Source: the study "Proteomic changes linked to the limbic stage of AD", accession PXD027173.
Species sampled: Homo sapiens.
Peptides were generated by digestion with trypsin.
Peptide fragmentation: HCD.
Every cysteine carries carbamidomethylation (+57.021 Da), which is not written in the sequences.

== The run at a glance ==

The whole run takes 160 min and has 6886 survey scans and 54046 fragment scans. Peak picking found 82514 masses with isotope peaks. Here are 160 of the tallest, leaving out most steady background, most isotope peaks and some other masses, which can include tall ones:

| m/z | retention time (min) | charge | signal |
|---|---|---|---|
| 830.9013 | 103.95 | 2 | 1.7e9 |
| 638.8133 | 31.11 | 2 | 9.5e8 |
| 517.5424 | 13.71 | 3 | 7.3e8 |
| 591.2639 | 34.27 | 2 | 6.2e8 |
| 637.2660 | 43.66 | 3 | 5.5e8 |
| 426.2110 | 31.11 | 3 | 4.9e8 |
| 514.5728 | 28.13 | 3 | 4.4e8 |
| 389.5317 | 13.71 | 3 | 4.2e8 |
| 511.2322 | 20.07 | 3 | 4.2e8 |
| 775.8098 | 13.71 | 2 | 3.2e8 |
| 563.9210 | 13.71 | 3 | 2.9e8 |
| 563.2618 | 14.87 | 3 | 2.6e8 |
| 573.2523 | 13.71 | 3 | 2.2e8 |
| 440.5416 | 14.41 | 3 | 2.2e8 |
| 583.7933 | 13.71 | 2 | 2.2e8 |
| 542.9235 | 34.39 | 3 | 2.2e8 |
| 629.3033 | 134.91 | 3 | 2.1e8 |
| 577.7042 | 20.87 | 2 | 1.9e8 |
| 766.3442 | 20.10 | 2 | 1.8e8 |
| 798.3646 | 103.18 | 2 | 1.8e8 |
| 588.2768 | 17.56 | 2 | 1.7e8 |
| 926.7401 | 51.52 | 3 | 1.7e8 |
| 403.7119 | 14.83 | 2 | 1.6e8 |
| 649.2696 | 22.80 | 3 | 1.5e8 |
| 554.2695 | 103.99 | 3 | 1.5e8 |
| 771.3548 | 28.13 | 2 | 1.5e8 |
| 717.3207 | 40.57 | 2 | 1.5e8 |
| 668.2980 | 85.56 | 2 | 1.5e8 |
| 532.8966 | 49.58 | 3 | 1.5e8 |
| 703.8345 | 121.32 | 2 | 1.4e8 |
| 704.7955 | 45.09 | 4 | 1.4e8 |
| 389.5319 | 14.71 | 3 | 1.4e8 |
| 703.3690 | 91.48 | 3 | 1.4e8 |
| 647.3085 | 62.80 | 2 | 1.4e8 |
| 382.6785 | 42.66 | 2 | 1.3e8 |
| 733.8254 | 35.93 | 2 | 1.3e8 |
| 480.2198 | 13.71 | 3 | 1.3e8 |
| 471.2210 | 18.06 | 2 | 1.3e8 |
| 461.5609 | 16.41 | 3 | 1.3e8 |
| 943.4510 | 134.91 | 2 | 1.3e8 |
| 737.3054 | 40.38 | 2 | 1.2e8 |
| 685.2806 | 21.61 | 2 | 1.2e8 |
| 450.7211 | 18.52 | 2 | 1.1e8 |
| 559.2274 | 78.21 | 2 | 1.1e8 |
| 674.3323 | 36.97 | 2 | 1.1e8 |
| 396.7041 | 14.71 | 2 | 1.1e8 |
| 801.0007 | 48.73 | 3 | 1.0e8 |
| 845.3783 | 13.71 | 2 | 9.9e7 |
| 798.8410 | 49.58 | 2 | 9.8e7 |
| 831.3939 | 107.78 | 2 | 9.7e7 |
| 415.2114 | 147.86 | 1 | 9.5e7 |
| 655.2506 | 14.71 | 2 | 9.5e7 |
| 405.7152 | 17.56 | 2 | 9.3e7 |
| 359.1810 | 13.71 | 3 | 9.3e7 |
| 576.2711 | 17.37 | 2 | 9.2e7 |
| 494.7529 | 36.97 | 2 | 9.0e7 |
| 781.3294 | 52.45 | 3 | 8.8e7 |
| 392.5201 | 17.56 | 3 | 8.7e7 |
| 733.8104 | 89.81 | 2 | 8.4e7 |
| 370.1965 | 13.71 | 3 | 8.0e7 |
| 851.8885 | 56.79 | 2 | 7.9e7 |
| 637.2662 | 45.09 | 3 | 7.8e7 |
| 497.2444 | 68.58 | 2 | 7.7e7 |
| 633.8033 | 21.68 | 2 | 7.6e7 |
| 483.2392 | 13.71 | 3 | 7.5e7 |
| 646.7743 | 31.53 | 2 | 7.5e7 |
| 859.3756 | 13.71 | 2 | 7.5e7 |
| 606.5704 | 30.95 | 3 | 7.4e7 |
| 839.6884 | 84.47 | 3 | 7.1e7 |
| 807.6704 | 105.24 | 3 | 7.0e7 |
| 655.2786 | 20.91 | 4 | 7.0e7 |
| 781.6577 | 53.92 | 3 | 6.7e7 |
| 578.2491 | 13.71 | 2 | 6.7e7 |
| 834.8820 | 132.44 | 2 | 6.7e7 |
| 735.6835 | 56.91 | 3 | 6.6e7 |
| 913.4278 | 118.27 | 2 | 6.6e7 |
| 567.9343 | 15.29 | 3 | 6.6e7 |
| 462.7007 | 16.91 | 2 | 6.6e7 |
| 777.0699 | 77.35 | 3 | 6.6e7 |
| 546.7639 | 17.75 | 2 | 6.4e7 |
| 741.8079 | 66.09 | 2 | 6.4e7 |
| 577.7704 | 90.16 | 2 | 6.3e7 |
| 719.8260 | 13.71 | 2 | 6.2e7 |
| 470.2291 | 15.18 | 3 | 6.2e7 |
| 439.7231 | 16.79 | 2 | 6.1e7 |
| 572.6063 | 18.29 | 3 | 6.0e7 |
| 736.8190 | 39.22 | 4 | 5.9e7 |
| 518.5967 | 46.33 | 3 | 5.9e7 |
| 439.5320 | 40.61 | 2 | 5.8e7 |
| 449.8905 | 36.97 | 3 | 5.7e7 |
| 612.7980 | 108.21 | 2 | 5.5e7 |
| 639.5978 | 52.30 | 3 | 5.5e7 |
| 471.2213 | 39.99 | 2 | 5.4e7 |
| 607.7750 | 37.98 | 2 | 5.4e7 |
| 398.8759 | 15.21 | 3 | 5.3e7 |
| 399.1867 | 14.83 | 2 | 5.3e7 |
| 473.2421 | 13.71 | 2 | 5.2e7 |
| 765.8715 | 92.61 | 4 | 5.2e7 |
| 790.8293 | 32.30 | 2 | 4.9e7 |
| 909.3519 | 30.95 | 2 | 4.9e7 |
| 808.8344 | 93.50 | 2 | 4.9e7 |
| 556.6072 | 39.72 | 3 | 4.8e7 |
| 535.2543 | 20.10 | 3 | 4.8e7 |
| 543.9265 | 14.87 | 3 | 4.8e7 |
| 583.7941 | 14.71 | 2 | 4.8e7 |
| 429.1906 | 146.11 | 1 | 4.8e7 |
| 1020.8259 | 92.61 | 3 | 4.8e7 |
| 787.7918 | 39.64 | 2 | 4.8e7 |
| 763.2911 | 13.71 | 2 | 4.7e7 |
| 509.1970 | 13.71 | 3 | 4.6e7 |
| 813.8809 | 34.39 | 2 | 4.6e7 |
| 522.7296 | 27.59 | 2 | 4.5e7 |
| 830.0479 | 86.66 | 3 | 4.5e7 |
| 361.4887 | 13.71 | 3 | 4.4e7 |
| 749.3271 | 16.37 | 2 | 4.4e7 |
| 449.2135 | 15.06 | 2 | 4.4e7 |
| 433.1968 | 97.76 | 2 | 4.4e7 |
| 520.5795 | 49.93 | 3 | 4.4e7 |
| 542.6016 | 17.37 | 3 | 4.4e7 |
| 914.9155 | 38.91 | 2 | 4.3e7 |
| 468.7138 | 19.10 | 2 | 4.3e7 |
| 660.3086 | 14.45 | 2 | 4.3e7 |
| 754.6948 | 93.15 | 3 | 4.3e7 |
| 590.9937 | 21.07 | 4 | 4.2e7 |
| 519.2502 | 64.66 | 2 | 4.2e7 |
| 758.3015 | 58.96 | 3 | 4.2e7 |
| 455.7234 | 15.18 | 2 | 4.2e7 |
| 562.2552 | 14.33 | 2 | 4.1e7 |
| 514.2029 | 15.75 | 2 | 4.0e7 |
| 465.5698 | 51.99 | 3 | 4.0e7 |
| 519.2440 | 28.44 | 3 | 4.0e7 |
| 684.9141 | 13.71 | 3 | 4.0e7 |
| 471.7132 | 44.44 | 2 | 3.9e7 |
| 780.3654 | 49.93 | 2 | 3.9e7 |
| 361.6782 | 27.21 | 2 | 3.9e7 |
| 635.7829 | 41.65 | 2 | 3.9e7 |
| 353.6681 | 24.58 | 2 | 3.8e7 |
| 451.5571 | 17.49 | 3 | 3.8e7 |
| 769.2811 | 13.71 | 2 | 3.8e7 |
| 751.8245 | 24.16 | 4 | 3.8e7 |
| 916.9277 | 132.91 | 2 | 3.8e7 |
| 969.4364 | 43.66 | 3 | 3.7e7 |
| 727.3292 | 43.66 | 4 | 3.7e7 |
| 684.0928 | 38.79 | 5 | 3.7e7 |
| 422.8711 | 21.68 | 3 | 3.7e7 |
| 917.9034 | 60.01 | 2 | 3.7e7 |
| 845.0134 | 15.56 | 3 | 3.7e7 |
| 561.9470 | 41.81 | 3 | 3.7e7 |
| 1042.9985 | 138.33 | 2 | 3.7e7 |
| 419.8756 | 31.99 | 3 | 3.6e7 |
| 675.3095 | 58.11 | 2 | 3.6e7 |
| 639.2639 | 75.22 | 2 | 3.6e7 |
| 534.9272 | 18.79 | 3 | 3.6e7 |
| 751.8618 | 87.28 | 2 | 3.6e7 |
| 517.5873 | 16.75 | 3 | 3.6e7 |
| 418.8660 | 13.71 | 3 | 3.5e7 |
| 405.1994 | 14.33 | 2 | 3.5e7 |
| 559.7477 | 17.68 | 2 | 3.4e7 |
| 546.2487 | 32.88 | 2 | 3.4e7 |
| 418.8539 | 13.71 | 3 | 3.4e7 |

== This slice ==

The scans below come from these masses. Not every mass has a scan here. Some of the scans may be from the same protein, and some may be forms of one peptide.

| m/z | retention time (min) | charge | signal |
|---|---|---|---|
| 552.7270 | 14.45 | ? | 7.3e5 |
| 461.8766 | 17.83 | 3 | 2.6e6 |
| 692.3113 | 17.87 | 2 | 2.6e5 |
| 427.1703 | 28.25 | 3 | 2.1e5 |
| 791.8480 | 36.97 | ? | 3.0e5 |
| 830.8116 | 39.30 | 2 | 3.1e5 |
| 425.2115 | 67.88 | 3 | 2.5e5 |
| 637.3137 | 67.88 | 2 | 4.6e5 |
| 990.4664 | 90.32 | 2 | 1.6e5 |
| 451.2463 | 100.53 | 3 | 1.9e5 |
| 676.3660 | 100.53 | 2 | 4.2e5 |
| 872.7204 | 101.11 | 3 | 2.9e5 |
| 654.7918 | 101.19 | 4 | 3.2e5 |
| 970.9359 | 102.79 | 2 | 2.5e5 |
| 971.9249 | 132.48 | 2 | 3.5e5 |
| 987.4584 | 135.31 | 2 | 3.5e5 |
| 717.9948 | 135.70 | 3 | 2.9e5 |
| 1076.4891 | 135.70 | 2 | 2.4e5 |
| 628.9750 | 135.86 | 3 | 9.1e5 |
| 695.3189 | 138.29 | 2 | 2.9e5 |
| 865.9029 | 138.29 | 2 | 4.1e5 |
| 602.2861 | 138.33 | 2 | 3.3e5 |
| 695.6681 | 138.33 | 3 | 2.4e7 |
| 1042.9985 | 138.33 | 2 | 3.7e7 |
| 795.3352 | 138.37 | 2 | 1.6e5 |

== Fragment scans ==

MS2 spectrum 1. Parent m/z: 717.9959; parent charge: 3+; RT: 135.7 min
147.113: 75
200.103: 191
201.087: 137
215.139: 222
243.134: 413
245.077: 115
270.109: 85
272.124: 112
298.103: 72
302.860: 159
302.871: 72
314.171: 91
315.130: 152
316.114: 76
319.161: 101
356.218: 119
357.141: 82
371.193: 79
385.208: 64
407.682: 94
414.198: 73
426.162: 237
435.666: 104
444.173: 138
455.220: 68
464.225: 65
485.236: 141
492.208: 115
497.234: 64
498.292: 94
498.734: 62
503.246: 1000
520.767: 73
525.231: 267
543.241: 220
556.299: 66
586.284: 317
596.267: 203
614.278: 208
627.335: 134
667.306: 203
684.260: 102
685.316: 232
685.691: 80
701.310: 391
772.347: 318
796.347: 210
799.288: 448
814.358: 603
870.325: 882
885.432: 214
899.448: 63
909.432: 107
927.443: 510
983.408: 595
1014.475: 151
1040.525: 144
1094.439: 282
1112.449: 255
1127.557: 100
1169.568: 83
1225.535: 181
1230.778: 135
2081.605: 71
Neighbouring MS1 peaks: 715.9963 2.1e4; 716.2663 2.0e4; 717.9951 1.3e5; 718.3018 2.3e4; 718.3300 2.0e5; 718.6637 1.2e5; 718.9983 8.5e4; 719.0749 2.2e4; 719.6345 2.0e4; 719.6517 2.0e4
Peptide call: EDAQVAAEILEIADT(ph)PSGDK, firm, 98%
From: Annexin A6 (ANXA6, P08133)
Fragment annotation:
147.11	y1
319.16	y3
503.25	y5
684.26	y6
799.29	y7
870.33	y8
435.67	y8²⁺
983.41	y9
492.21	y9²⁺
1112.45	y10
1225.54	y11
245.08	b2
316.11	b3
444.17	b4
543.24	b5
614.28	b6
685.32	b7
814.36	b8
927.44	b9
1040.53	b10
1169.57	b11
485.24	y5-H2O
586.28	y6-H3PO4
701.31	y7-H3PO4
772.35	y8-H3PO4
885.43	y9-H3PO4
1014.48	y10-H3PO4
1094.44	y10-H2O
1127.56	y11-H3PO4
298.10	b3-H2O
426.16	b4-H2O
525.23	b5-H2O
596.27	b6-H2O
667.31	b7-H2O
796.35	b8-H2O
909.43	b9-H2O
899.45	a9
200.10	internal-AQ
201.09	internal-AE
215.14	internal-EI-CO
243.13	internal-EI
272.12	internal-AAE
314.17	internal-AEI
315.13	internal-DAQ
356.22	internal-EIL
357.14	internal-PSGD
371.19	internal-VAAE
385.21	internal-AAEI
414.20	internal-DAQV

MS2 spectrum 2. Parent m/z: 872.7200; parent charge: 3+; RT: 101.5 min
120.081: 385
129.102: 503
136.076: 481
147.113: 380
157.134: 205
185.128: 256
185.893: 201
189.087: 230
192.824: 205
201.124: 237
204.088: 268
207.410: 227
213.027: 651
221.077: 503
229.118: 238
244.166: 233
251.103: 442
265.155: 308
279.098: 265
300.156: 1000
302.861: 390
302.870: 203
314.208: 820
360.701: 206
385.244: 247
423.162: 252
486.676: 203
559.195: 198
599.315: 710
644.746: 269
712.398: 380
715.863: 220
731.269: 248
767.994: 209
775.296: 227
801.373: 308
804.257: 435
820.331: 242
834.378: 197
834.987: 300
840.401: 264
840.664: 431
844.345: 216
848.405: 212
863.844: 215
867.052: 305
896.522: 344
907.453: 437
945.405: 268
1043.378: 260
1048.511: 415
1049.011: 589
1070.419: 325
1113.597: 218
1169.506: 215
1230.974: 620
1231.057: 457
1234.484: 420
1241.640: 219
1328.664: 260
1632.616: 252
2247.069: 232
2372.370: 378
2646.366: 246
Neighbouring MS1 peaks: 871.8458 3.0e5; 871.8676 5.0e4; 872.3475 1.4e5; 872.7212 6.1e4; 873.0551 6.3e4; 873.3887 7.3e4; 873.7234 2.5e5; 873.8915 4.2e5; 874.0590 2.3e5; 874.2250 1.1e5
Peptide call: DTHS(ph)PDAPAASGTSESEALISHLDK, fair, 70%; DT(ph)HSPDAPAASGTSESEALISHLDK, speculative, 20%
These differ only in where the modification sits.
From: Protein prune homolog 2 (PRUNE2, Q8WUY3)
Fragment annotation (first sequence):
147.11	y1
599.32	y5
712.40	y6
896.52	y8
1241.64	y11
1328.66	y12
1048.51	y21²⁺
834.38	y24³⁺
804.26	b7
486.68	b9²⁺
1043.38	b10
644.75	b13²⁺
129.10	y1-H2O
423.16	b4-H3PO4
945.41	b10-H3PO4
189.09	a2
867.05	parent-NH3³⁺
314.21	internal-LIS
385.24	internal-ALIS
1049.01	y21²⁺ iso1

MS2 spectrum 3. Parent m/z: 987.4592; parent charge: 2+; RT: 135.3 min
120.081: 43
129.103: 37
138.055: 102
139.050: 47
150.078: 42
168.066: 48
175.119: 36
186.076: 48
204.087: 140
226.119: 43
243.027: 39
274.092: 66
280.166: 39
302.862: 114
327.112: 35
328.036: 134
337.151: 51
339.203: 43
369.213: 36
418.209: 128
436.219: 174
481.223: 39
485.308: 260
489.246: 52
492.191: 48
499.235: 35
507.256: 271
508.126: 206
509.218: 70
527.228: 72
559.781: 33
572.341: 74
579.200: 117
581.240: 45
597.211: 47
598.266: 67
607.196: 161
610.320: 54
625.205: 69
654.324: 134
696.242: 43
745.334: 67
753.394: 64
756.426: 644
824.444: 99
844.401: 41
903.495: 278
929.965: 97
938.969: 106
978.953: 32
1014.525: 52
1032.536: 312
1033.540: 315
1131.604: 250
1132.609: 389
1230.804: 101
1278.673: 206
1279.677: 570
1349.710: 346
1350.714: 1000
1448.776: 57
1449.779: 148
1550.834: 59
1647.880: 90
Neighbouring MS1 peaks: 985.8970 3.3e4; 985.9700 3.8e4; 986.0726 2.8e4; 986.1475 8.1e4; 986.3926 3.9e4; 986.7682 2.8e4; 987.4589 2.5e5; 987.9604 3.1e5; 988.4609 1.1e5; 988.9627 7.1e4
Peptide call: CS(ph)PTVAFVEFPSSPQLK, firm, 99%
From: LIM and calponin homology domains-containing protein 1 (LIMCH1, Q9UPQ0)
Fragment annotation:
485.31	y4
572.34	y5
756.43	y7
903.50	y8
1032.54	y9
1131.60	y10
1278.67	y11
1349.71	y12
1448.78	y13
328.04	b2
625.21	b5
696.24	b6
129.10	y1-H2O
1014.53	y9-H2O
327.11	b3-H3PO4
508.13	b4-H2O
527.23	b5-H3PO4
607.20	b5-H2O
598.27	b6-H3PO4
745.33	b7-H3PO4
844.40	b8-H3PO4
597.21	a5
978.95	parent-NH3²⁺
339.20	internal-PQL
369.21	internal-PTVA
610.32	internal-PSSPQL
120.08	F immonium
1033.54	y9 iso1

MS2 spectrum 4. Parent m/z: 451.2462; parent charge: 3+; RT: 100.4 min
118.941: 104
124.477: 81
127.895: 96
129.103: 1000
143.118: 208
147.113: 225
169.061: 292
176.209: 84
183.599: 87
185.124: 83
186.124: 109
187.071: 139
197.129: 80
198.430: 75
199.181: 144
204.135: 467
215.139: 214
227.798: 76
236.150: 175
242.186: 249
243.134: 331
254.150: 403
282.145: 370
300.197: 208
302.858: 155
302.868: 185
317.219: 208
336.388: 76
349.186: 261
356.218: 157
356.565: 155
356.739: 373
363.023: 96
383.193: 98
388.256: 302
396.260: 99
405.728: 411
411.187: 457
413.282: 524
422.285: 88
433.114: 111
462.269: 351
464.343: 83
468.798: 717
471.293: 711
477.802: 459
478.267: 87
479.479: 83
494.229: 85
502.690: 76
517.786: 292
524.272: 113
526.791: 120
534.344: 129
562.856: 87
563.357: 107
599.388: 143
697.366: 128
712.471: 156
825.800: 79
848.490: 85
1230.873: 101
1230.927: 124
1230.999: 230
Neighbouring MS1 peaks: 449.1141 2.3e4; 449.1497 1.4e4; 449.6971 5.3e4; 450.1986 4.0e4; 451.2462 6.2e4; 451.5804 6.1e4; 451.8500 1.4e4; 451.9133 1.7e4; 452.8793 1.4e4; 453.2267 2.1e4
Peptide call: EGLELLKT(ph)AIGK, firm, 99%
From: Alpha-enolase (ENO1, P06733)
Fragment annotation:
147.11	y1
204.14	y2
317.22	y3
388.26	y4
697.37	y6
349.19	y6²⁺
405.73	y7²⁺
462.27	y8²⁺
526.79	y9²⁺
187.07	b2
129.10	y1-H2O
186.12	y2-H2O
471.29	y5-H3PO4
236.15	y5-H3PO4²⁺
599.39	y6-H3PO4
712.47	y7-H3PO4
356.74	y7-H3PO4²⁺
413.28	y8-H3PO4²⁺
477.80	y9-H3PO4²⁺
517.79	y9-H2O²⁺
534.34	y10-H3PO4²⁺
562.86	y11-H3PO4²⁺
169.06	b2-H2O
282.15	b3-H2O
411.19	b4-H2O
524.27	b5-H2O
215.14	internal-LE-CO
242.19	internal-LK
243.13	internal-LE
356.22	internal-LEL
563.36	y11-H3PO4²⁺ iso1

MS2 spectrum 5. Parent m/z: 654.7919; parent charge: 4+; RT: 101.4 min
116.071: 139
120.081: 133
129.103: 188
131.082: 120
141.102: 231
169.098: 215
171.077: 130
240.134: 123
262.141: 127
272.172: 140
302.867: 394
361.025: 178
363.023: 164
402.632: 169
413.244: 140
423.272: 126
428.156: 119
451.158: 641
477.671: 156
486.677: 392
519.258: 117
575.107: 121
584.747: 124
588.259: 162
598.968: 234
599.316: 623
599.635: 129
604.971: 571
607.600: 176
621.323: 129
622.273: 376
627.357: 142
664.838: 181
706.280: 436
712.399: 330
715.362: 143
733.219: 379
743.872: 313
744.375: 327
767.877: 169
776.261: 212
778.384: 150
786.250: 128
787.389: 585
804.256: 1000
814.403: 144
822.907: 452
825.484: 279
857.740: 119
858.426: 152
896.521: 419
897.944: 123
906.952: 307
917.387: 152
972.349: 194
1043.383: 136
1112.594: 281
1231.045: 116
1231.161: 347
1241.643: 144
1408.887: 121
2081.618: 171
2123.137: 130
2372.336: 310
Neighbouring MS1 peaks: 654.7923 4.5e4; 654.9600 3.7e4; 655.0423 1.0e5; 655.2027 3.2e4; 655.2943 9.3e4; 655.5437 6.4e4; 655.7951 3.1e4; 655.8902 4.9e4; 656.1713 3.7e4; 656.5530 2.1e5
Peptide call: DTHS(ph)PDAPAASGTSESEALISHLDK, good, 95%; DT(ph)HSPDAPAASGTSESEALISHLDK, speculative, 5%
These differ only in where the modification sits.
From: Protein prune homolog 2 (PRUNE2, Q8WUY3)
Fragment annotation (first sequence):
262.14	y2
599.32	y5
712.40	y6
825.48	y7
413.24	y7²⁺
896.52	y8
1112.59	y10
1241.64	y11
621.32	y11²⁺
664.84	y12²⁺
715.36	y13²⁺
743.87	y14²⁺
787.39	y15²⁺
822.91	y16²⁺
858.43	y17²⁺
906.95	y18²⁺
604.97	y18³⁺
733.22	b6
804.26	b7
402.63	b7²⁺
451.16	b8²⁺
972.35	b9
486.68	b9²⁺
1043.38	b10
129.10	y1-H2O
778.38	y15-H2O²⁺
897.94	y18-H2O²⁺
706.28	b7-H3PO4
786.25	b7-H2O
477.67	b9-H2O²⁺
776.26	a7
141.10	internal-AP-CO
169.10	internal-AP
240.13	internal-APA
744.38	y14²⁺ iso1

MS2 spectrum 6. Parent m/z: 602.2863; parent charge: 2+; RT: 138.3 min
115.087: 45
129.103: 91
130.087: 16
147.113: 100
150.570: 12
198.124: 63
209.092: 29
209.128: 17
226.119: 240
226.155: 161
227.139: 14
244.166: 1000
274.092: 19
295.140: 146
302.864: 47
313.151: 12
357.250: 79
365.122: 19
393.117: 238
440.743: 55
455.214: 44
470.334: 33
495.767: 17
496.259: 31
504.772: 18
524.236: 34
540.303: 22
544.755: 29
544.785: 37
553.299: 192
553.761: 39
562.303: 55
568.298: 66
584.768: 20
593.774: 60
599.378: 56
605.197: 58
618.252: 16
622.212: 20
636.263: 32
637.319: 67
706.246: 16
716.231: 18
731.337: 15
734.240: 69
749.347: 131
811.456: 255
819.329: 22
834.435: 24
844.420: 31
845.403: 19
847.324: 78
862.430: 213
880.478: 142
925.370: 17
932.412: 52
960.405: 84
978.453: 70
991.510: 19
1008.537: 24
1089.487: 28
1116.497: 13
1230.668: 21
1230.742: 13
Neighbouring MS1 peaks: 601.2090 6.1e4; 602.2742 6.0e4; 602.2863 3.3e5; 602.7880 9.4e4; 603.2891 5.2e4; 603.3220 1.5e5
Peptide call: PQS(ph)PDELLPK, firm, 99%
From: Mitochondrial import receptor subunit TOM22 homolog (TOMM22, Q9NS69)
Fragment annotation:
147.11	y1
244.17	y2
357.25	y3
470.33	y4
599.38	y5
811.46	y7
978.45	y8
553.76	y9²⁺
226.12	b2
393.12	b3
605.20	b5
734.24	b6
847.32	b7
960.41	b8
129.10	y1-H2O
130.09	y1-NH3
226.16	y2-H2O
227.14	y2-NH3
880.48	y8-H3PO4
440.74	y8-H3PO4²⁺
1008.54	y9-H3PO4
1089.49	y9-NH3
504.77	y9-H3PO4²⁺
544.76	y9-H2O²⁺
209.09	b2-NH3
295.14	b3-H3PO4
636.26	b6-H3PO4
716.23	b6-H2O
749.35	b7-H3PO4
862.43	b8-H3PO4
198.12	a2
365.12	a3
706.25	a6
819.33	a7
932.41	a8
553.30	parent-H3PO4²⁺
593.77	parent-NH3²⁺
455.21	internal-PDEL
568.30	internal-PDELL

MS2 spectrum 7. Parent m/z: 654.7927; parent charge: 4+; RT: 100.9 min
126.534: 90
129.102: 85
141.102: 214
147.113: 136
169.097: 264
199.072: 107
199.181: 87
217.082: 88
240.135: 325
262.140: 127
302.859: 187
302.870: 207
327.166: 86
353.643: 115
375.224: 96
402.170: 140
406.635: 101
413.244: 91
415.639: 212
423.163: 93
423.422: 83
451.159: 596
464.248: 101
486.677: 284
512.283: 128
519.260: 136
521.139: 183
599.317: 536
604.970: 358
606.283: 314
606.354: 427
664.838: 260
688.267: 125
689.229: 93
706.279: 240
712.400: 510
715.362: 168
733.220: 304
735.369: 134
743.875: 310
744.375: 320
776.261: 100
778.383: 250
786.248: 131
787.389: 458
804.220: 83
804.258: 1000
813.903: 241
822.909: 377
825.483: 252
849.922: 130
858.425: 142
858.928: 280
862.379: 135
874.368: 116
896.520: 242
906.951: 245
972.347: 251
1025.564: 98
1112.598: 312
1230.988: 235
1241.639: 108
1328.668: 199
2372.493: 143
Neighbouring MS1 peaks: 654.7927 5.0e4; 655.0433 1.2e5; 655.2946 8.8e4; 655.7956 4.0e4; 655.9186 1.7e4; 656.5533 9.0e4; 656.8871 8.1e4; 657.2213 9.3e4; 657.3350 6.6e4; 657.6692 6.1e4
The same precursor as scan 5. Recurring here: that scan's y12²⁺, y13²⁺, y14²⁺, y15²⁺, y16²⁺, y17²⁺, y18²⁺ and y18³⁺.
Peptide call: DTHS(ph)PDAPAASGTSESEALISHLDK, good, 95%
From: Protein prune homolog 2 (PRUNE2, Q8WUY3)
Fragment annotation:
147.11	y1
262.14	y2
375.22	y3
512.28	y4
599.32	y5
712.40	y6
825.48	y7
413.24	y7²⁺
896.52	y8
1025.56	y9
1112.60	y10
1241.64	y11
1328.67	y12
664.84	y12²⁺
715.36	y13²⁺
743.88	y14²⁺
787.39	y15²⁺
822.91	y16²⁺
858.43	y17²⁺
906.95	y18²⁺
604.97	y18³⁺
217.08	b2
521.14	b4
733.22	b6
804.26	b7
451.16	b8²⁺
972.35	b9
486.68	b9²⁺
688.27	b14²⁺
129.10	y1-H2O
778.38	y15-H2O²⁺
813.90	y16-H2O²⁺
199.07	b2-H2O
423.16	b4-H3PO4
706.28	b7-H3PO4
786.25	b7-H2O
353.64	b7-H3PO4²⁺
402.17	b8-H3PO4²⁺
874.37	b9-H3PO4
776.26	a7
141.10	internal-AP-CO
169.10	internal-AP
240.14	internal-APA
327.17	internal-PAAS
744.38	y14²⁺ iso1
858.93	y17²⁺ iso1

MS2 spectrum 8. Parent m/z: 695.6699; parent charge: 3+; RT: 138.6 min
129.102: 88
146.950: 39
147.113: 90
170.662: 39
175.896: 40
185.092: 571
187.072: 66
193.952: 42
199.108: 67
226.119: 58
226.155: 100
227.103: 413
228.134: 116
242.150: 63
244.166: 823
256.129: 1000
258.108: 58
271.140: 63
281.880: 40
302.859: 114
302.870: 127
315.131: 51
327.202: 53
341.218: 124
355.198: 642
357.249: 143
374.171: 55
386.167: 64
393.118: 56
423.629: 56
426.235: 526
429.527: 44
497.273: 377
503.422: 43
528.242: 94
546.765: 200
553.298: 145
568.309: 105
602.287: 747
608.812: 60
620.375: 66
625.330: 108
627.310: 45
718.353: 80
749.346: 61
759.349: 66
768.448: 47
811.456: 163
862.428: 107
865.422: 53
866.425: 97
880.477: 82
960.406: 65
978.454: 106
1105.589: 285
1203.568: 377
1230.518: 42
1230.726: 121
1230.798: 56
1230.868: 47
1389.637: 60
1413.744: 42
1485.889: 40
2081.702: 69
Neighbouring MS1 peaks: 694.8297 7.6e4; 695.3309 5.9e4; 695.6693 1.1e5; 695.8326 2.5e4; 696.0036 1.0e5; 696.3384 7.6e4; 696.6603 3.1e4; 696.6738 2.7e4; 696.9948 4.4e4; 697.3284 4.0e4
Against scan 6, the neutral mass is about 881.43 Da heavier. The two peak together, so the shorter may have broken off the longer in the ion source. Recurring here: scan 6's y1, y2, y3, y7 and y8.
Peptide call: (ac)-AAAVAAAGAGEPQS(ph)PDELLPK, firm, 99%
From: Mitochondrial import receptor subunit TOM22 homolog (TOMM22, Q9NS69)
Fragment annotation:
147.11	y1
244.17	y2
357.25	y3
811.46	y7
978.45	y8
1203.57	y10
602.29	y10²⁺
1389.64	y12
759.35	y14²⁺
185.09	b2
256.13	b3
355.20	b4
426.24	b5
497.27	b6
568.31	b7
625.33	b8
129.10	y1-H2O
226.16	y2-H2O
880.48	y8-H3PO4
1105.59	y10-H3PO4
553.30	y10-H3PO4²⁺
228.13	a3
327.20	a4
187.07	internal-GE
199.11	internal-EP-CO
226.12	internal-PQ
227.10	internal-EP
242.15	internal-AAV
258.11	internal-AGE
271.14	internal-AAAG
315.13	internal-GAGE
393.12	internal-PQS(ph)

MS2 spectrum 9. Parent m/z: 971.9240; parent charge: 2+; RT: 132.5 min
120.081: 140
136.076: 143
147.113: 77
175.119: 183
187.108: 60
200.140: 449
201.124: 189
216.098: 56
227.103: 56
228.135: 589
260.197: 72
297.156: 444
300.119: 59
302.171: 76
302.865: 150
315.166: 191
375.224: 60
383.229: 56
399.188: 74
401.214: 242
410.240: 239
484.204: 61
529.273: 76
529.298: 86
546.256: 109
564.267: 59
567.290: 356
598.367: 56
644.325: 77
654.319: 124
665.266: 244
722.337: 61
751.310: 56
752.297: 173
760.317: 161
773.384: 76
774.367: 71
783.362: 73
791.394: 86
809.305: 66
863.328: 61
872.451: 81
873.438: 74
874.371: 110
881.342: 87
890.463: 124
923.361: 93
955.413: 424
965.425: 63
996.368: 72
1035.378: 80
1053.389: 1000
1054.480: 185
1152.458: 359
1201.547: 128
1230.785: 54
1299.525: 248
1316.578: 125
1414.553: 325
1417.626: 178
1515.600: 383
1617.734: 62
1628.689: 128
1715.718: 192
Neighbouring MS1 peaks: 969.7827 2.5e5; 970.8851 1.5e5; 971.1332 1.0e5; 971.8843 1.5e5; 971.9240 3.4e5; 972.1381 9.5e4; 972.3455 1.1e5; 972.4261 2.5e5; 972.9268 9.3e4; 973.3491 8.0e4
Peptide call: NLSLTDFVGDESPS(ph)PER, firm, 99%
From: Protein prune homolog 2 (PRUNE2, Q8WUY3)
Fragment annotation:
175.12	y1
401.21	y3
665.27	y5
752.30	y6
881.34	y7
996.37	y8
1053.39	y9
1152.46	y10
1299.53	y11
1414.55	y12
1515.60	y13
1628.69	y14
1715.72	y15
228.14	b2
315.17	b3
529.30	b5
644.33	b6
791.39	b7
890.46	b8
567.29	y5-H3PO4
654.32	y6-H3PO4
783.36	y7-H3PO4
863.33	y7-H2O
955.41	y9-H3PO4
1035.38	y9-H2O
1054.48	y10-H3PO4
1201.55	y11-H3PO4
1316.58	y12-H3PO4
1417.63	y13-H3PO4
1617.73	y15-H3PO4
297.16	b3-H2O
410.24	b4-H2O
773.38	b7-H2O
774.37	b7-NH3
872.45	b8-H2O
873.44	b8-NH3
200.14	a2
201.12	internal-LS
227.10	internal-PE
302.17	internal-SLT
120.08	F immonium

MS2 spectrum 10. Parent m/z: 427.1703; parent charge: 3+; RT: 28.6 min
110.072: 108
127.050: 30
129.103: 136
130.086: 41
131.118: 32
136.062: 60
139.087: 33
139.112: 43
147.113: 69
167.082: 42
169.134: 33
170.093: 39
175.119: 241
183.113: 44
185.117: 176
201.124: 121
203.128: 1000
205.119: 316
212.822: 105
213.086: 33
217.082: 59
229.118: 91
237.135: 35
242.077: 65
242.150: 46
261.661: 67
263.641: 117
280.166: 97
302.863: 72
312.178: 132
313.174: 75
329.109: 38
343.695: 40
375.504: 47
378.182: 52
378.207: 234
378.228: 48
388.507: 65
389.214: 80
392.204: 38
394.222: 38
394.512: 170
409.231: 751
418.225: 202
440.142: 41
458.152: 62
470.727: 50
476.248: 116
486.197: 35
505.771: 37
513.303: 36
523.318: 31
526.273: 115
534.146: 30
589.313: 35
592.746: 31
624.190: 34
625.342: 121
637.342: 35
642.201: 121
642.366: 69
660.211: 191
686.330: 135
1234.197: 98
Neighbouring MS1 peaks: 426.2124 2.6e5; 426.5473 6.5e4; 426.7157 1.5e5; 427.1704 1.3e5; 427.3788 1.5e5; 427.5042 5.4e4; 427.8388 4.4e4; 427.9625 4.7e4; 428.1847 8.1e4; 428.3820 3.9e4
Peptide call: GS(ph)DSESDLPHR, firm, 98%
From: LIM and calponin homology domains-containing protein 1 (LIMCH1, Q9UPQ0)
Fragment annotation:
175.12	y1
312.18	y2
409.23	y3
205.12	y3²⁺
261.66	y4²⁺
637.34	y5
470.73	y8²⁺
392.20	y3-NH3
127.05	b2-H3PO4
242.08	b3-H3PO4
329.11	b4-H3PO4
458.15	b5-H3PO4
660.21	b7-H3PO4
394.51	parent-H3PO4³⁺
110.07	H immonium

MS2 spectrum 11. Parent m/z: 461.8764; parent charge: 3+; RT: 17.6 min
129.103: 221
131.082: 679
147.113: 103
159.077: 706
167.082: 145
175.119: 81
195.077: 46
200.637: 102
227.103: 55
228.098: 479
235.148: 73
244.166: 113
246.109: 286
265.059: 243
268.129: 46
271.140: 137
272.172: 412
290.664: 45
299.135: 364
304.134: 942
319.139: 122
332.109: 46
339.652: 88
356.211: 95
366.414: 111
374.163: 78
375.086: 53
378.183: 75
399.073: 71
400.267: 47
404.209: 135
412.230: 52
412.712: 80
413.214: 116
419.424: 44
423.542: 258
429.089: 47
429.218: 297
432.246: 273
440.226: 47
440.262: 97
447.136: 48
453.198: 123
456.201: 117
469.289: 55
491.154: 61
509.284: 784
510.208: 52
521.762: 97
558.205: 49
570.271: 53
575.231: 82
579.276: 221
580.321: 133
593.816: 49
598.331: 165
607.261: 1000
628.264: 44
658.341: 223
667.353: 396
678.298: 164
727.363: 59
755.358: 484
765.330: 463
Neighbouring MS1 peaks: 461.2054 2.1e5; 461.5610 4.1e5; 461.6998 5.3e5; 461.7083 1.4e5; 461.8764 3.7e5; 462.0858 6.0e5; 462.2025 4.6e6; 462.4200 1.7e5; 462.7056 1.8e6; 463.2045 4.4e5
Peptide call: KDTDDIES(ph)PKR, good, 90%
From: LIM and calponin homology domains-containing protein 1 (LIMCH1, Q9UPQ0)
Fragment annotation:
175.12	y1
400.27	y3
200.64	y3²⁺
628.26	y10²⁺
575.23	b5
469.29	y4-H3PO4
235.15	y4-H3PO4²⁺
598.33	y5-H3PO4
678.30	y5-H2O
339.65	y5-H2O²⁺
356.21	y6-H3PO4²⁺
521.76	y9-H3PO4²⁺
579.28	y10-H3PO4²⁺
227.10	b2-NH3
558.21	b5-NH3
429.22	parent-H3PO4³⁺
456.20	parent-NH3³⁺

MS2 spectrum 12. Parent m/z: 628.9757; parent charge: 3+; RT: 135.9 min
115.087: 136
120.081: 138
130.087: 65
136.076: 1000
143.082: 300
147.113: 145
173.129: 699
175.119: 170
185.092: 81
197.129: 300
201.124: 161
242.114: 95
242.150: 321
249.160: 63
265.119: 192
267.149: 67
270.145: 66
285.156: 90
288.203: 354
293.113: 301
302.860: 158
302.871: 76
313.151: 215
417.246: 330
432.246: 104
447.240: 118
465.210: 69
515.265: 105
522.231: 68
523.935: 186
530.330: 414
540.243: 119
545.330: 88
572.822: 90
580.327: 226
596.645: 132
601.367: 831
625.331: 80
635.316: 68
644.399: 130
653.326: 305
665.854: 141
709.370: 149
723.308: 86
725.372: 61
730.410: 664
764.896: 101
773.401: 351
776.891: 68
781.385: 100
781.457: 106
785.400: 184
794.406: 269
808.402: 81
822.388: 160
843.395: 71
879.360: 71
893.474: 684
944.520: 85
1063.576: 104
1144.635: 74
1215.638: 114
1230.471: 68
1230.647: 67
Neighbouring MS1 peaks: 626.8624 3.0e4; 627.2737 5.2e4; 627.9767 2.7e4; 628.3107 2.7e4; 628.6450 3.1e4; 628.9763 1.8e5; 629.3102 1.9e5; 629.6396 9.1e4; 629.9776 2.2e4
Peptide call: AAVPSGAS(ph)TGIYEALELR, fair, 65%; AAVPS(ph)GASTGIYEALELR, speculative, 15%; AAVPSGAST(ph)GIYEALELR, speculative, 15%
These differ only in where the modification sits.
From: Alpha-enolase (ENO1, P06733) (or a close relative)
Fragment annotation (first sequence):
175.12	y1
288.20	y2
417.25	y3
530.33	y4
601.37	y5
730.41	y6
893.47	y7
447.24	y7²⁺
1063.58	y9
822.39	y15²⁺
143.08	b2
242.15	b3
879.36	b10
773.40	y15-H3PO4²⁺
781.39	b10-H3PO4
115.09	a2
185.09	internal-PS
197.13	internal-VP
242.11	internal-PSG
265.12	internal-YE-CO
293.11	internal-YE
313.15	internal-PSGA
136.08	Y immonium

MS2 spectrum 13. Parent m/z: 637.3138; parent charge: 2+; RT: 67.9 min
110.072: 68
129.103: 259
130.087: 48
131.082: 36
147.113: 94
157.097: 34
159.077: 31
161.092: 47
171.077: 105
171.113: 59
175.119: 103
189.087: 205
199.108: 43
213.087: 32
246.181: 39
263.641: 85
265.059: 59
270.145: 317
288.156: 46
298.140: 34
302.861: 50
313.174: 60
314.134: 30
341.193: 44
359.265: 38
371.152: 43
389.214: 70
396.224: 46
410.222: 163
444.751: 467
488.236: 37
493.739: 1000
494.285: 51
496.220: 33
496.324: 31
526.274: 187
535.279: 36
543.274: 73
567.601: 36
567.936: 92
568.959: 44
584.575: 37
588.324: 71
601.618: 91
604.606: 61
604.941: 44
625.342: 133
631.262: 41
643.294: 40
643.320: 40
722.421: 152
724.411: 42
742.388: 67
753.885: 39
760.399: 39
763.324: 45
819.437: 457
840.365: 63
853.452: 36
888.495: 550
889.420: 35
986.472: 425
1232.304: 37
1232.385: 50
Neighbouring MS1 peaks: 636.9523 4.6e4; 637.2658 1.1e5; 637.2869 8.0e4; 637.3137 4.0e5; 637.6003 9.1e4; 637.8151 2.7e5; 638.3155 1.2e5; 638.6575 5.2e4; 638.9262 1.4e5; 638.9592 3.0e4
Peptide call: TSVPS(ph)PEHLVK, firm, 99%
From: Isoform 6 of DENN domain-containing protein 1A (DENND1A, Q8TEH3-6) (or a close relative)
Fragment annotation:
147.11	y1
246.18	y2
359.27	y3
496.32	y4
722.42	y6
889.42	y7
986.47	y8
493.74	y8²⁺
543.27	y9²⁺
189.09	b2
288.16	b3
129.10	y1-H2O
130.09	y1-NH3
396.22	y7-H3PO4²⁺
888.50	y8-H3PO4
444.75	y8-H3PO4²⁺
494.29	y9-H3PO4²⁺
171.08	b2-H2O
270.15	b3-H2O
161.09	a2
588.32	parent-H3PO4²⁺
265.06	internal-PS(ph)
110.07	H immonium

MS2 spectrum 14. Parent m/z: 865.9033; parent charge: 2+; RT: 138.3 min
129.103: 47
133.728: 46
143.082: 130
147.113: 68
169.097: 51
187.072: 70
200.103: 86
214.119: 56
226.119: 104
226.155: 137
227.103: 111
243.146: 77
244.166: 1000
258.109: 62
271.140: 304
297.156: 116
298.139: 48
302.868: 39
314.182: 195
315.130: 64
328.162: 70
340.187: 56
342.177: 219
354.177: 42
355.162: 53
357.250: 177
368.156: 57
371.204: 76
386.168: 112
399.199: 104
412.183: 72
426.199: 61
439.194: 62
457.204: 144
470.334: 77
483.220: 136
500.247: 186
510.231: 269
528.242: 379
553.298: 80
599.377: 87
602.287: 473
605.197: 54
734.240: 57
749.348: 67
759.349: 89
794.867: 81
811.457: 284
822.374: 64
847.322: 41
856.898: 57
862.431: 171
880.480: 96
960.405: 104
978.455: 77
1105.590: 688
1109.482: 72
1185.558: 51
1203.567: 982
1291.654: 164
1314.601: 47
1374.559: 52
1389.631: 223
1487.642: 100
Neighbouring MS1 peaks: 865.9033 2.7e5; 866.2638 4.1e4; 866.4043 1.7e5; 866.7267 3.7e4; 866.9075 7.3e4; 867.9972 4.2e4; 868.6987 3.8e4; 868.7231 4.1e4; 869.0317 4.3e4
Compared with scan 6, this peptide measures about 527.23 Da heavier. Recurring here: that scan's y1, y2, y3, y4, y5, y7 and y8. Shifted by that mass: scan 6's b7 to 1374.56 (b14 here), b8 to 1487.64 (b15 here).
Peptide call: AAAGAGEPQS(ph)PDELLPK, firm, 99%
From: Mitochondrial import receptor subunit TOM22 homolog (TOMM22, Q9NS69)
Fragment annotation:
147.11	y1
244.17	y2
357.25	y3
470.33	y4
599.38	y5
811.46	y7
978.46	y8
1203.57	y10
602.29	y10²⁺
1389.63	y12
759.35	y14²⁺
794.87	y15²⁺
143.08	b2
214.12	b3
271.14	b4
342.18	b5
399.20	b6
528.24	b7
1374.56	b14
1487.64	b15
129.10	y1-H2O
226.16	y2-H2O
880.48	y8-H3PO4
1105.59	y10-H3PO4
1185.56	y10-H2O
553.30	y10-H3PO4²⁺
1314.60	y11-H2O
1291.65	y12-H3PO4
510.23	b7-H2O
822.37	b10-H3PO4
243.15	a4
314.18	a5
371.20	a6
500.25	a7
856.90	parent-H2O²⁺
187.07	internal-GE
200.10	internal-AAG
226.12	internal-PQ
227.10	internal-EP
258.11	internal-AGE
315.13	internal-GAGE
355.16	internal-EPQ
412.18	internal-GEPQ
605.20	internal-PQS(ph)PD
734.24	internal-PQS(ph)PDE

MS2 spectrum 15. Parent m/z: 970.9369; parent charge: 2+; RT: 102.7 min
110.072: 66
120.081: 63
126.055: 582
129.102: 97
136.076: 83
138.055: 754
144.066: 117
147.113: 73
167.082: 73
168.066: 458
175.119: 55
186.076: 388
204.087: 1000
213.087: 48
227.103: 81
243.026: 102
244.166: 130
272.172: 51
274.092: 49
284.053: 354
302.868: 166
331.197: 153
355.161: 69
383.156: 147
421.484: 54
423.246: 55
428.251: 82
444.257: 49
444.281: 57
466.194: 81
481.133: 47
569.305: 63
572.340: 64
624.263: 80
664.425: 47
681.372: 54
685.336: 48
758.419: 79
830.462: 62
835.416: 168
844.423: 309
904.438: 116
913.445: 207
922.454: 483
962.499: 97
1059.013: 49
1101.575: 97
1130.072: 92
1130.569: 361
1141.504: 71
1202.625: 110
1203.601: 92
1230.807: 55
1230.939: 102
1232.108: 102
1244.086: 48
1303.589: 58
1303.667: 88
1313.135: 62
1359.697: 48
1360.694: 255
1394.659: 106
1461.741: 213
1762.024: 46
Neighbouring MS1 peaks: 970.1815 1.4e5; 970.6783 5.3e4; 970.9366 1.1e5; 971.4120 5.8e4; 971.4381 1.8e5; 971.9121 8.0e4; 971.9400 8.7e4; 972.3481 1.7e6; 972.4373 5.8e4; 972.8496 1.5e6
Peptide call: S(ph)SPETGTTGDVAWQISPK, fair, 70%; SS(ph)PETGTTGDVAWQISPK, speculative, 15%
These differ only in where the modification sits.
From: Protein prune homolog 2 (PRUNE2, Q8WUY3)
Fragment annotation (first sequence):
147.11	y1
244.17	y2
331.20	y3
444.28	y4
572.34	y5
758.42	y6
1359.70	y13
481.13	b4
129.10	y1-H2O
383.16	b4-H3PO4

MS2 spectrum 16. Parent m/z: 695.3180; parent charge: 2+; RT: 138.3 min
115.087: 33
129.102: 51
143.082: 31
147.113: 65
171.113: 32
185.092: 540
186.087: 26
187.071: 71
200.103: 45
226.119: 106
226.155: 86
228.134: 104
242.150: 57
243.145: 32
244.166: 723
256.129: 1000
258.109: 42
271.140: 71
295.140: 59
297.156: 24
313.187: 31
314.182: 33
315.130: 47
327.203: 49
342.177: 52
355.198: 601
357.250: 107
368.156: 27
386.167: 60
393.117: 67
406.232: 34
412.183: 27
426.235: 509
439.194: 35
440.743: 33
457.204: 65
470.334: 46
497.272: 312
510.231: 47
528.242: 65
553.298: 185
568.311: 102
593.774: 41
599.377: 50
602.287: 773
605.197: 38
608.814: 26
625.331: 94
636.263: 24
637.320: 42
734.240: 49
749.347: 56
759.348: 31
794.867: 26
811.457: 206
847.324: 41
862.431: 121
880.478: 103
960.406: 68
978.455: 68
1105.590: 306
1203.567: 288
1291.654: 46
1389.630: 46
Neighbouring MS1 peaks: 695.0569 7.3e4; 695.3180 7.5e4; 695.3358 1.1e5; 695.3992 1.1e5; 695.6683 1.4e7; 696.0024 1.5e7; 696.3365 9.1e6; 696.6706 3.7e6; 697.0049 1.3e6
Relative to scan 6, the neutral mass is about 186.06 Da heavier. Recurring here: scan 6's y1, y2, y3, y4, y5, y7 and y8. Moved by the same mass: scan 6's b2 to 412.18 (b4 here).
Peptide call: GEPQS(ph)PDELLPK, firm, 99%
From: Mitochondrial import receptor subunit TOM22 homolog (TOMM22, Q9NS69)
Fragment annotation:
147.11	y1
244.17	y2
357.25	y3
470.33	y4
599.38	y5
811.46	y7
406.23	y7²⁺
978.46	y8
1203.57	y10
602.29	y10²⁺
187.07	b2
412.18	b4
129.10	y1-H2O
226.16	y2-H2O
880.48	y8-H3PO4
440.74	y8-H3PO4²⁺
1105.59	y10-H3PO4
553.30	y10-H3PO4²⁺
593.77	y10-NH3²⁺
256.13	a3
1389.63	parent
226.12	internal-PQ
393.12	internal-PQS(ph)
605.20	internal-PQS(ph)PD
734.24	internal-PQS(ph)PDE

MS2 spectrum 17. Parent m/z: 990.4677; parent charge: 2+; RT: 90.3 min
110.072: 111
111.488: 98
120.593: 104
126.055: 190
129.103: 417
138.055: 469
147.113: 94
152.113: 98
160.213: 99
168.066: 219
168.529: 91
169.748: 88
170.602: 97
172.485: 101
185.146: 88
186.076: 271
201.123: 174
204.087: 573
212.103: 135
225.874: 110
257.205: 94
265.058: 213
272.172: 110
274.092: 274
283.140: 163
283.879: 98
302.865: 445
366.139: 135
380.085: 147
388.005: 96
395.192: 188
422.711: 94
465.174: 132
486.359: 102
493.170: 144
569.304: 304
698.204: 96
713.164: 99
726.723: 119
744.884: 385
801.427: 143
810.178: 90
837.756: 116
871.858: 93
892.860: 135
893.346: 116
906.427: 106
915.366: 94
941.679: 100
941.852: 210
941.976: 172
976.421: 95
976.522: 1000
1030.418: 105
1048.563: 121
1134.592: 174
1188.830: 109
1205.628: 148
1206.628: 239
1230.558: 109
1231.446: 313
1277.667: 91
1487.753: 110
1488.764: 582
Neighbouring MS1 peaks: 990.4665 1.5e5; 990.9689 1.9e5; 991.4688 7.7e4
Peptide call: S(ph)PDLPNAASAPPAAAPEAPR, good, 90%
From: Protein phosphatase 1J (PPM1J, Q5JR12)
Fragment annotation:
272.17	y2
569.30	y5
976.52	y10
1134.59	y12
1205.63	y13
1487.75	y16
265.06	b2
380.09	b3
493.17	b4
395.19	b4-H3PO4
915.37	b9-H2O
906.43	b10-H3PO4
465.17	a4
283.14	internal-PNA

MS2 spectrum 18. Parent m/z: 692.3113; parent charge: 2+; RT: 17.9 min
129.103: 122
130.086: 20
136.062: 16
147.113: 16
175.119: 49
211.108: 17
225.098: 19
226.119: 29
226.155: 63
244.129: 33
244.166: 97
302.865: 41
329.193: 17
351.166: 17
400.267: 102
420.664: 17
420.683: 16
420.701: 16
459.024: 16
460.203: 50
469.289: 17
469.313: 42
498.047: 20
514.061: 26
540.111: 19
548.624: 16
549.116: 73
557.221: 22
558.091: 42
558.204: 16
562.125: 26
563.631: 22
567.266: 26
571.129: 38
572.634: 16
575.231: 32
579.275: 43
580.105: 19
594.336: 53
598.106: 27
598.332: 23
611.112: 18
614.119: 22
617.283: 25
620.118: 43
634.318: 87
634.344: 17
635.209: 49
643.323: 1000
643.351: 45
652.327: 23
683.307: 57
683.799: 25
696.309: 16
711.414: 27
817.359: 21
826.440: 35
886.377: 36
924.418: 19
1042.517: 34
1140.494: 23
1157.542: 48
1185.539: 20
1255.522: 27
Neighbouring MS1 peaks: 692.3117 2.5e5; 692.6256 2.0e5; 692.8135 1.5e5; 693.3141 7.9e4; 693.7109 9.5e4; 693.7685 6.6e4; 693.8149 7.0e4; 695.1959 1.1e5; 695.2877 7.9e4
Same neutral mass as scan 11, at another charge and at about the same time. Shared peaks include that scan's b5, y1 and y3.
Peptide call: KDTDDIES(ph)PKR, firm, 99%
From: LIM and calponin homology domains-containing protein 1 (LIMCH1, Q9UPQ0)
Fragment annotation:
175.12	y1
400.27	y3
567.27	y4
696.31	y5
924.42	y7
1140.49	y9
1255.52	y10
244.13	b2
460.20	b4
575.23	b5
817.36	b7
469.29	y4-H3PO4
598.33	y5-H3PO4
711.41	y6-H3PO4
826.44	y7-H3PO4
1042.52	y9-H3PO4
1157.54	y10-H3PO4
579.28	y10-H3PO4²⁺
226.12	b2-H2O
557.22	b5-H2O
558.20	b5-NH3
886.38	b8-H3PO4
643.32	parent-H3PO4²⁺
683.31	parent-H2O²⁺
683.80	parent-NH3²⁺
226.16	internal-PK

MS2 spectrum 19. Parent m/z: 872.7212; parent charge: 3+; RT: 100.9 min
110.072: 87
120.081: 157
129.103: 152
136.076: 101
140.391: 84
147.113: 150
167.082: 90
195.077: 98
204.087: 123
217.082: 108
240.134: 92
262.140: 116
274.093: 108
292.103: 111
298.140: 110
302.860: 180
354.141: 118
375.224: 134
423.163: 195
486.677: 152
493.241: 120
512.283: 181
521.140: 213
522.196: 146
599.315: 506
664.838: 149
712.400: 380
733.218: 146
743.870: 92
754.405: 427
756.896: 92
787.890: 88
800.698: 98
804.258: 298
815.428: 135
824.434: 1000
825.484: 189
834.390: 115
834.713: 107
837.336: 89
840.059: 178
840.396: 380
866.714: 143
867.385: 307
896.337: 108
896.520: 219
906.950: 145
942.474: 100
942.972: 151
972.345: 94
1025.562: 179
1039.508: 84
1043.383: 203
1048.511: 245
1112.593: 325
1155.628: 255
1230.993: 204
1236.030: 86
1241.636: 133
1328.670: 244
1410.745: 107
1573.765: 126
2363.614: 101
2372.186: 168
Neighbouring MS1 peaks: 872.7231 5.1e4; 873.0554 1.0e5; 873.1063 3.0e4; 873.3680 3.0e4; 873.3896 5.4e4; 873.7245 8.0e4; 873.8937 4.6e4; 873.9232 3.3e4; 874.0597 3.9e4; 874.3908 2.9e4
Same neutral mass as scan 7, in a different charge state and at about the same time. Recurring here: scan 7's y8, y9, y10, y11, y12, y12²⁺, y14²⁺ and y18²⁺.
Peptide call: DTHS(ph)PDAPAASGTSESEALISHLDK, firm, 99%
From: Protein prune homolog 2 (PRUNE2, Q8WUY3)
Fragment annotation:
147.11	y1
262.14	y2
375.22	y3
512.28	y4
599.32	y5
712.40	y6
825.48	y7
896.52	y8
1025.56	y9
1112.59	y10
1241.64	y11
1328.67	y12
664.84	y12²⁺
743.87	y14²⁺
1573.77	y15
906.95	y18²⁺
942.47	y19²⁺
1048.51	y21²⁺
800.70	y23³⁺
217.08	b2
354.14	b3
521.14	b4
733.22	b6
804.26	b7
972.35	b9
486.68	b9²⁺
1043.38	b10
522.20	b10²⁺
896.34	b18²⁺
129.10	y1-H2O
1039.51	y21-H2O²⁺
423.16	b4-H3PO4
840.06	parent-H3PO4³⁺
866.71	parent-H2O³⁺
240.13	internal-APA
110.07	H immonium
840.40	parent-H3PO4³⁺ iso1
942.97	y19²⁺ iso1

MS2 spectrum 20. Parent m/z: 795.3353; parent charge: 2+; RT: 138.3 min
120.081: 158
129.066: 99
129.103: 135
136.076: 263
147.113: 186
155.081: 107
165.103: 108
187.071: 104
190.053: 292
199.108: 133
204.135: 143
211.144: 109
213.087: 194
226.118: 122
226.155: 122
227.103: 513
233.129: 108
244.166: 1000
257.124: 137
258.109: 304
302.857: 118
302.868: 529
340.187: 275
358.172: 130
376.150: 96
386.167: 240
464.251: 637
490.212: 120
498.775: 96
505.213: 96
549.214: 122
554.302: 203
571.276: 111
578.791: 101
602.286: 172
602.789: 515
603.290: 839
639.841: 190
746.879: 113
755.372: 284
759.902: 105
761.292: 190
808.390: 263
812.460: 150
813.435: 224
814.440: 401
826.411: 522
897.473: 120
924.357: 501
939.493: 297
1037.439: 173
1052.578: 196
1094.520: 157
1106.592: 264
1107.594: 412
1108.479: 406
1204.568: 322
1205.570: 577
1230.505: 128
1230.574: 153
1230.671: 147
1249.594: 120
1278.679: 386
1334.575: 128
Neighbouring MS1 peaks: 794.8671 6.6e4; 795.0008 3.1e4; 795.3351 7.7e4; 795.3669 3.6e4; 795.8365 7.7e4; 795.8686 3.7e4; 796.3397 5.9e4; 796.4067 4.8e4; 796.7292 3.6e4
Peptide call: unknown

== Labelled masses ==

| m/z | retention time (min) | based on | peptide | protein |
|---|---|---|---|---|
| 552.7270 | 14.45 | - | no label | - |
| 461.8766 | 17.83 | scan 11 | KDTDDIES(ph)PKR | LIMCH1 |
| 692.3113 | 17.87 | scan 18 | KDTDDIES(ph)PKR | LIMCH1 |
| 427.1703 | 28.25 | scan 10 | GS(ph)DSESDLPHR | LIMCH1 |
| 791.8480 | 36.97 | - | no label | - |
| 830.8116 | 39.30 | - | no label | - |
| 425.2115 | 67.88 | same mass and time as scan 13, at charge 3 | TSVPS(ph)PEHLVK | DENND1A (or a close relative) |
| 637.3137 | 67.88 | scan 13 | TSVPS(ph)PEHLVK | DENND1A (or a close relative) |
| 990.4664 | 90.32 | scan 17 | S(ph)PDLPNAASAPPAAAPEAPR | PPM1J |
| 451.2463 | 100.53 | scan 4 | EGLELLKT(ph)AIGK | ENO1 |
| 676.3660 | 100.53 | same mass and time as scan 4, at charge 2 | EGLELLKT(ph)AIGK | ENO1 |
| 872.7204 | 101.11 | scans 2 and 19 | DTHS(ph)PDAPAASGTSESEALISHLDK | PRUNE2 |
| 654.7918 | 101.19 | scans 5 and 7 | DTHS(ph)PDAPAASGTSESEALISHLDK | PRUNE2 |
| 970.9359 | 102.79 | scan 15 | S(ph)SPETGTTGDVAWQISPK (site uncertain) | PRUNE2 |
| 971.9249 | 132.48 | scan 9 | NLSLTDFVGDESPS(ph)PER | PRUNE2 |
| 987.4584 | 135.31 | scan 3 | CS(ph)PTVAFVEFPSSPQLK | LIMCH1 |
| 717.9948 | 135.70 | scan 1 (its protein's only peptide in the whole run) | EDAQVAAEILEIADT(ph)PSGDK | ANXA6 (rests on one peptide) |
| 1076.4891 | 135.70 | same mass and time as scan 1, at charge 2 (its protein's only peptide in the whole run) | EDAQVAAEILEIADT(ph)PSGDK | ANXA6 (rests on one peptide) |
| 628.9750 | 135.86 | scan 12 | AAVPSGAS(ph)TGIYEALELR (site uncertain) | ENO1 (or a close relative) |
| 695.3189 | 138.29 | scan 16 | GEPQS(ph)PDELLPK | TOMM22 |
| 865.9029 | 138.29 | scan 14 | AAAGAGEPQS(ph)PDELLPK | TOMM22 |
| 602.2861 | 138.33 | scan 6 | PQS(ph)PDELLPK | TOMM22 |
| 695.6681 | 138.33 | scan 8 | (ac)-AAAVAAAGAGEPQS(ph)PDELLPK | TOMM22 |
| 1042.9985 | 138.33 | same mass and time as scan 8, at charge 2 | (ac)-AAAVAAAGAGEPQS(ph)PDELLPK | TOMM22 |
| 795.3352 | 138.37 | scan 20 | no label | - |

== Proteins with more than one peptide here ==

- Scans 2, 5, 7, 9, 15 and 19: 3 peptides of Protein prune homolog 2 (PRUNE2, Q8WUY3). These scans cover residues 584-600, 1261-1285 and 1788-1805 of its 3088 residues.
- Scans 3, 10, 11 and 18: 3 peptides of LIM and calponin homology domains-containing protein 1 (LIMCH1, Q9UPQ0). These scans cover residues 162-172, 230-240 and 669-685 of its 1083 residues.
- Scans 4 and 12: 2 peptides of Alpha-enolase (ENO1, P06733). These scans cover residues 33-50 and 222-233 of its 434 residues. 1 of the peptides could also come from a close relative.
- Scans 6, 8, 14 and 16: 4 peptides of Mitochondrial import receptor subunit TOM22 homolog (TOMM22, Q9NS69). These scans cover residues 2-22 of its 142 residues.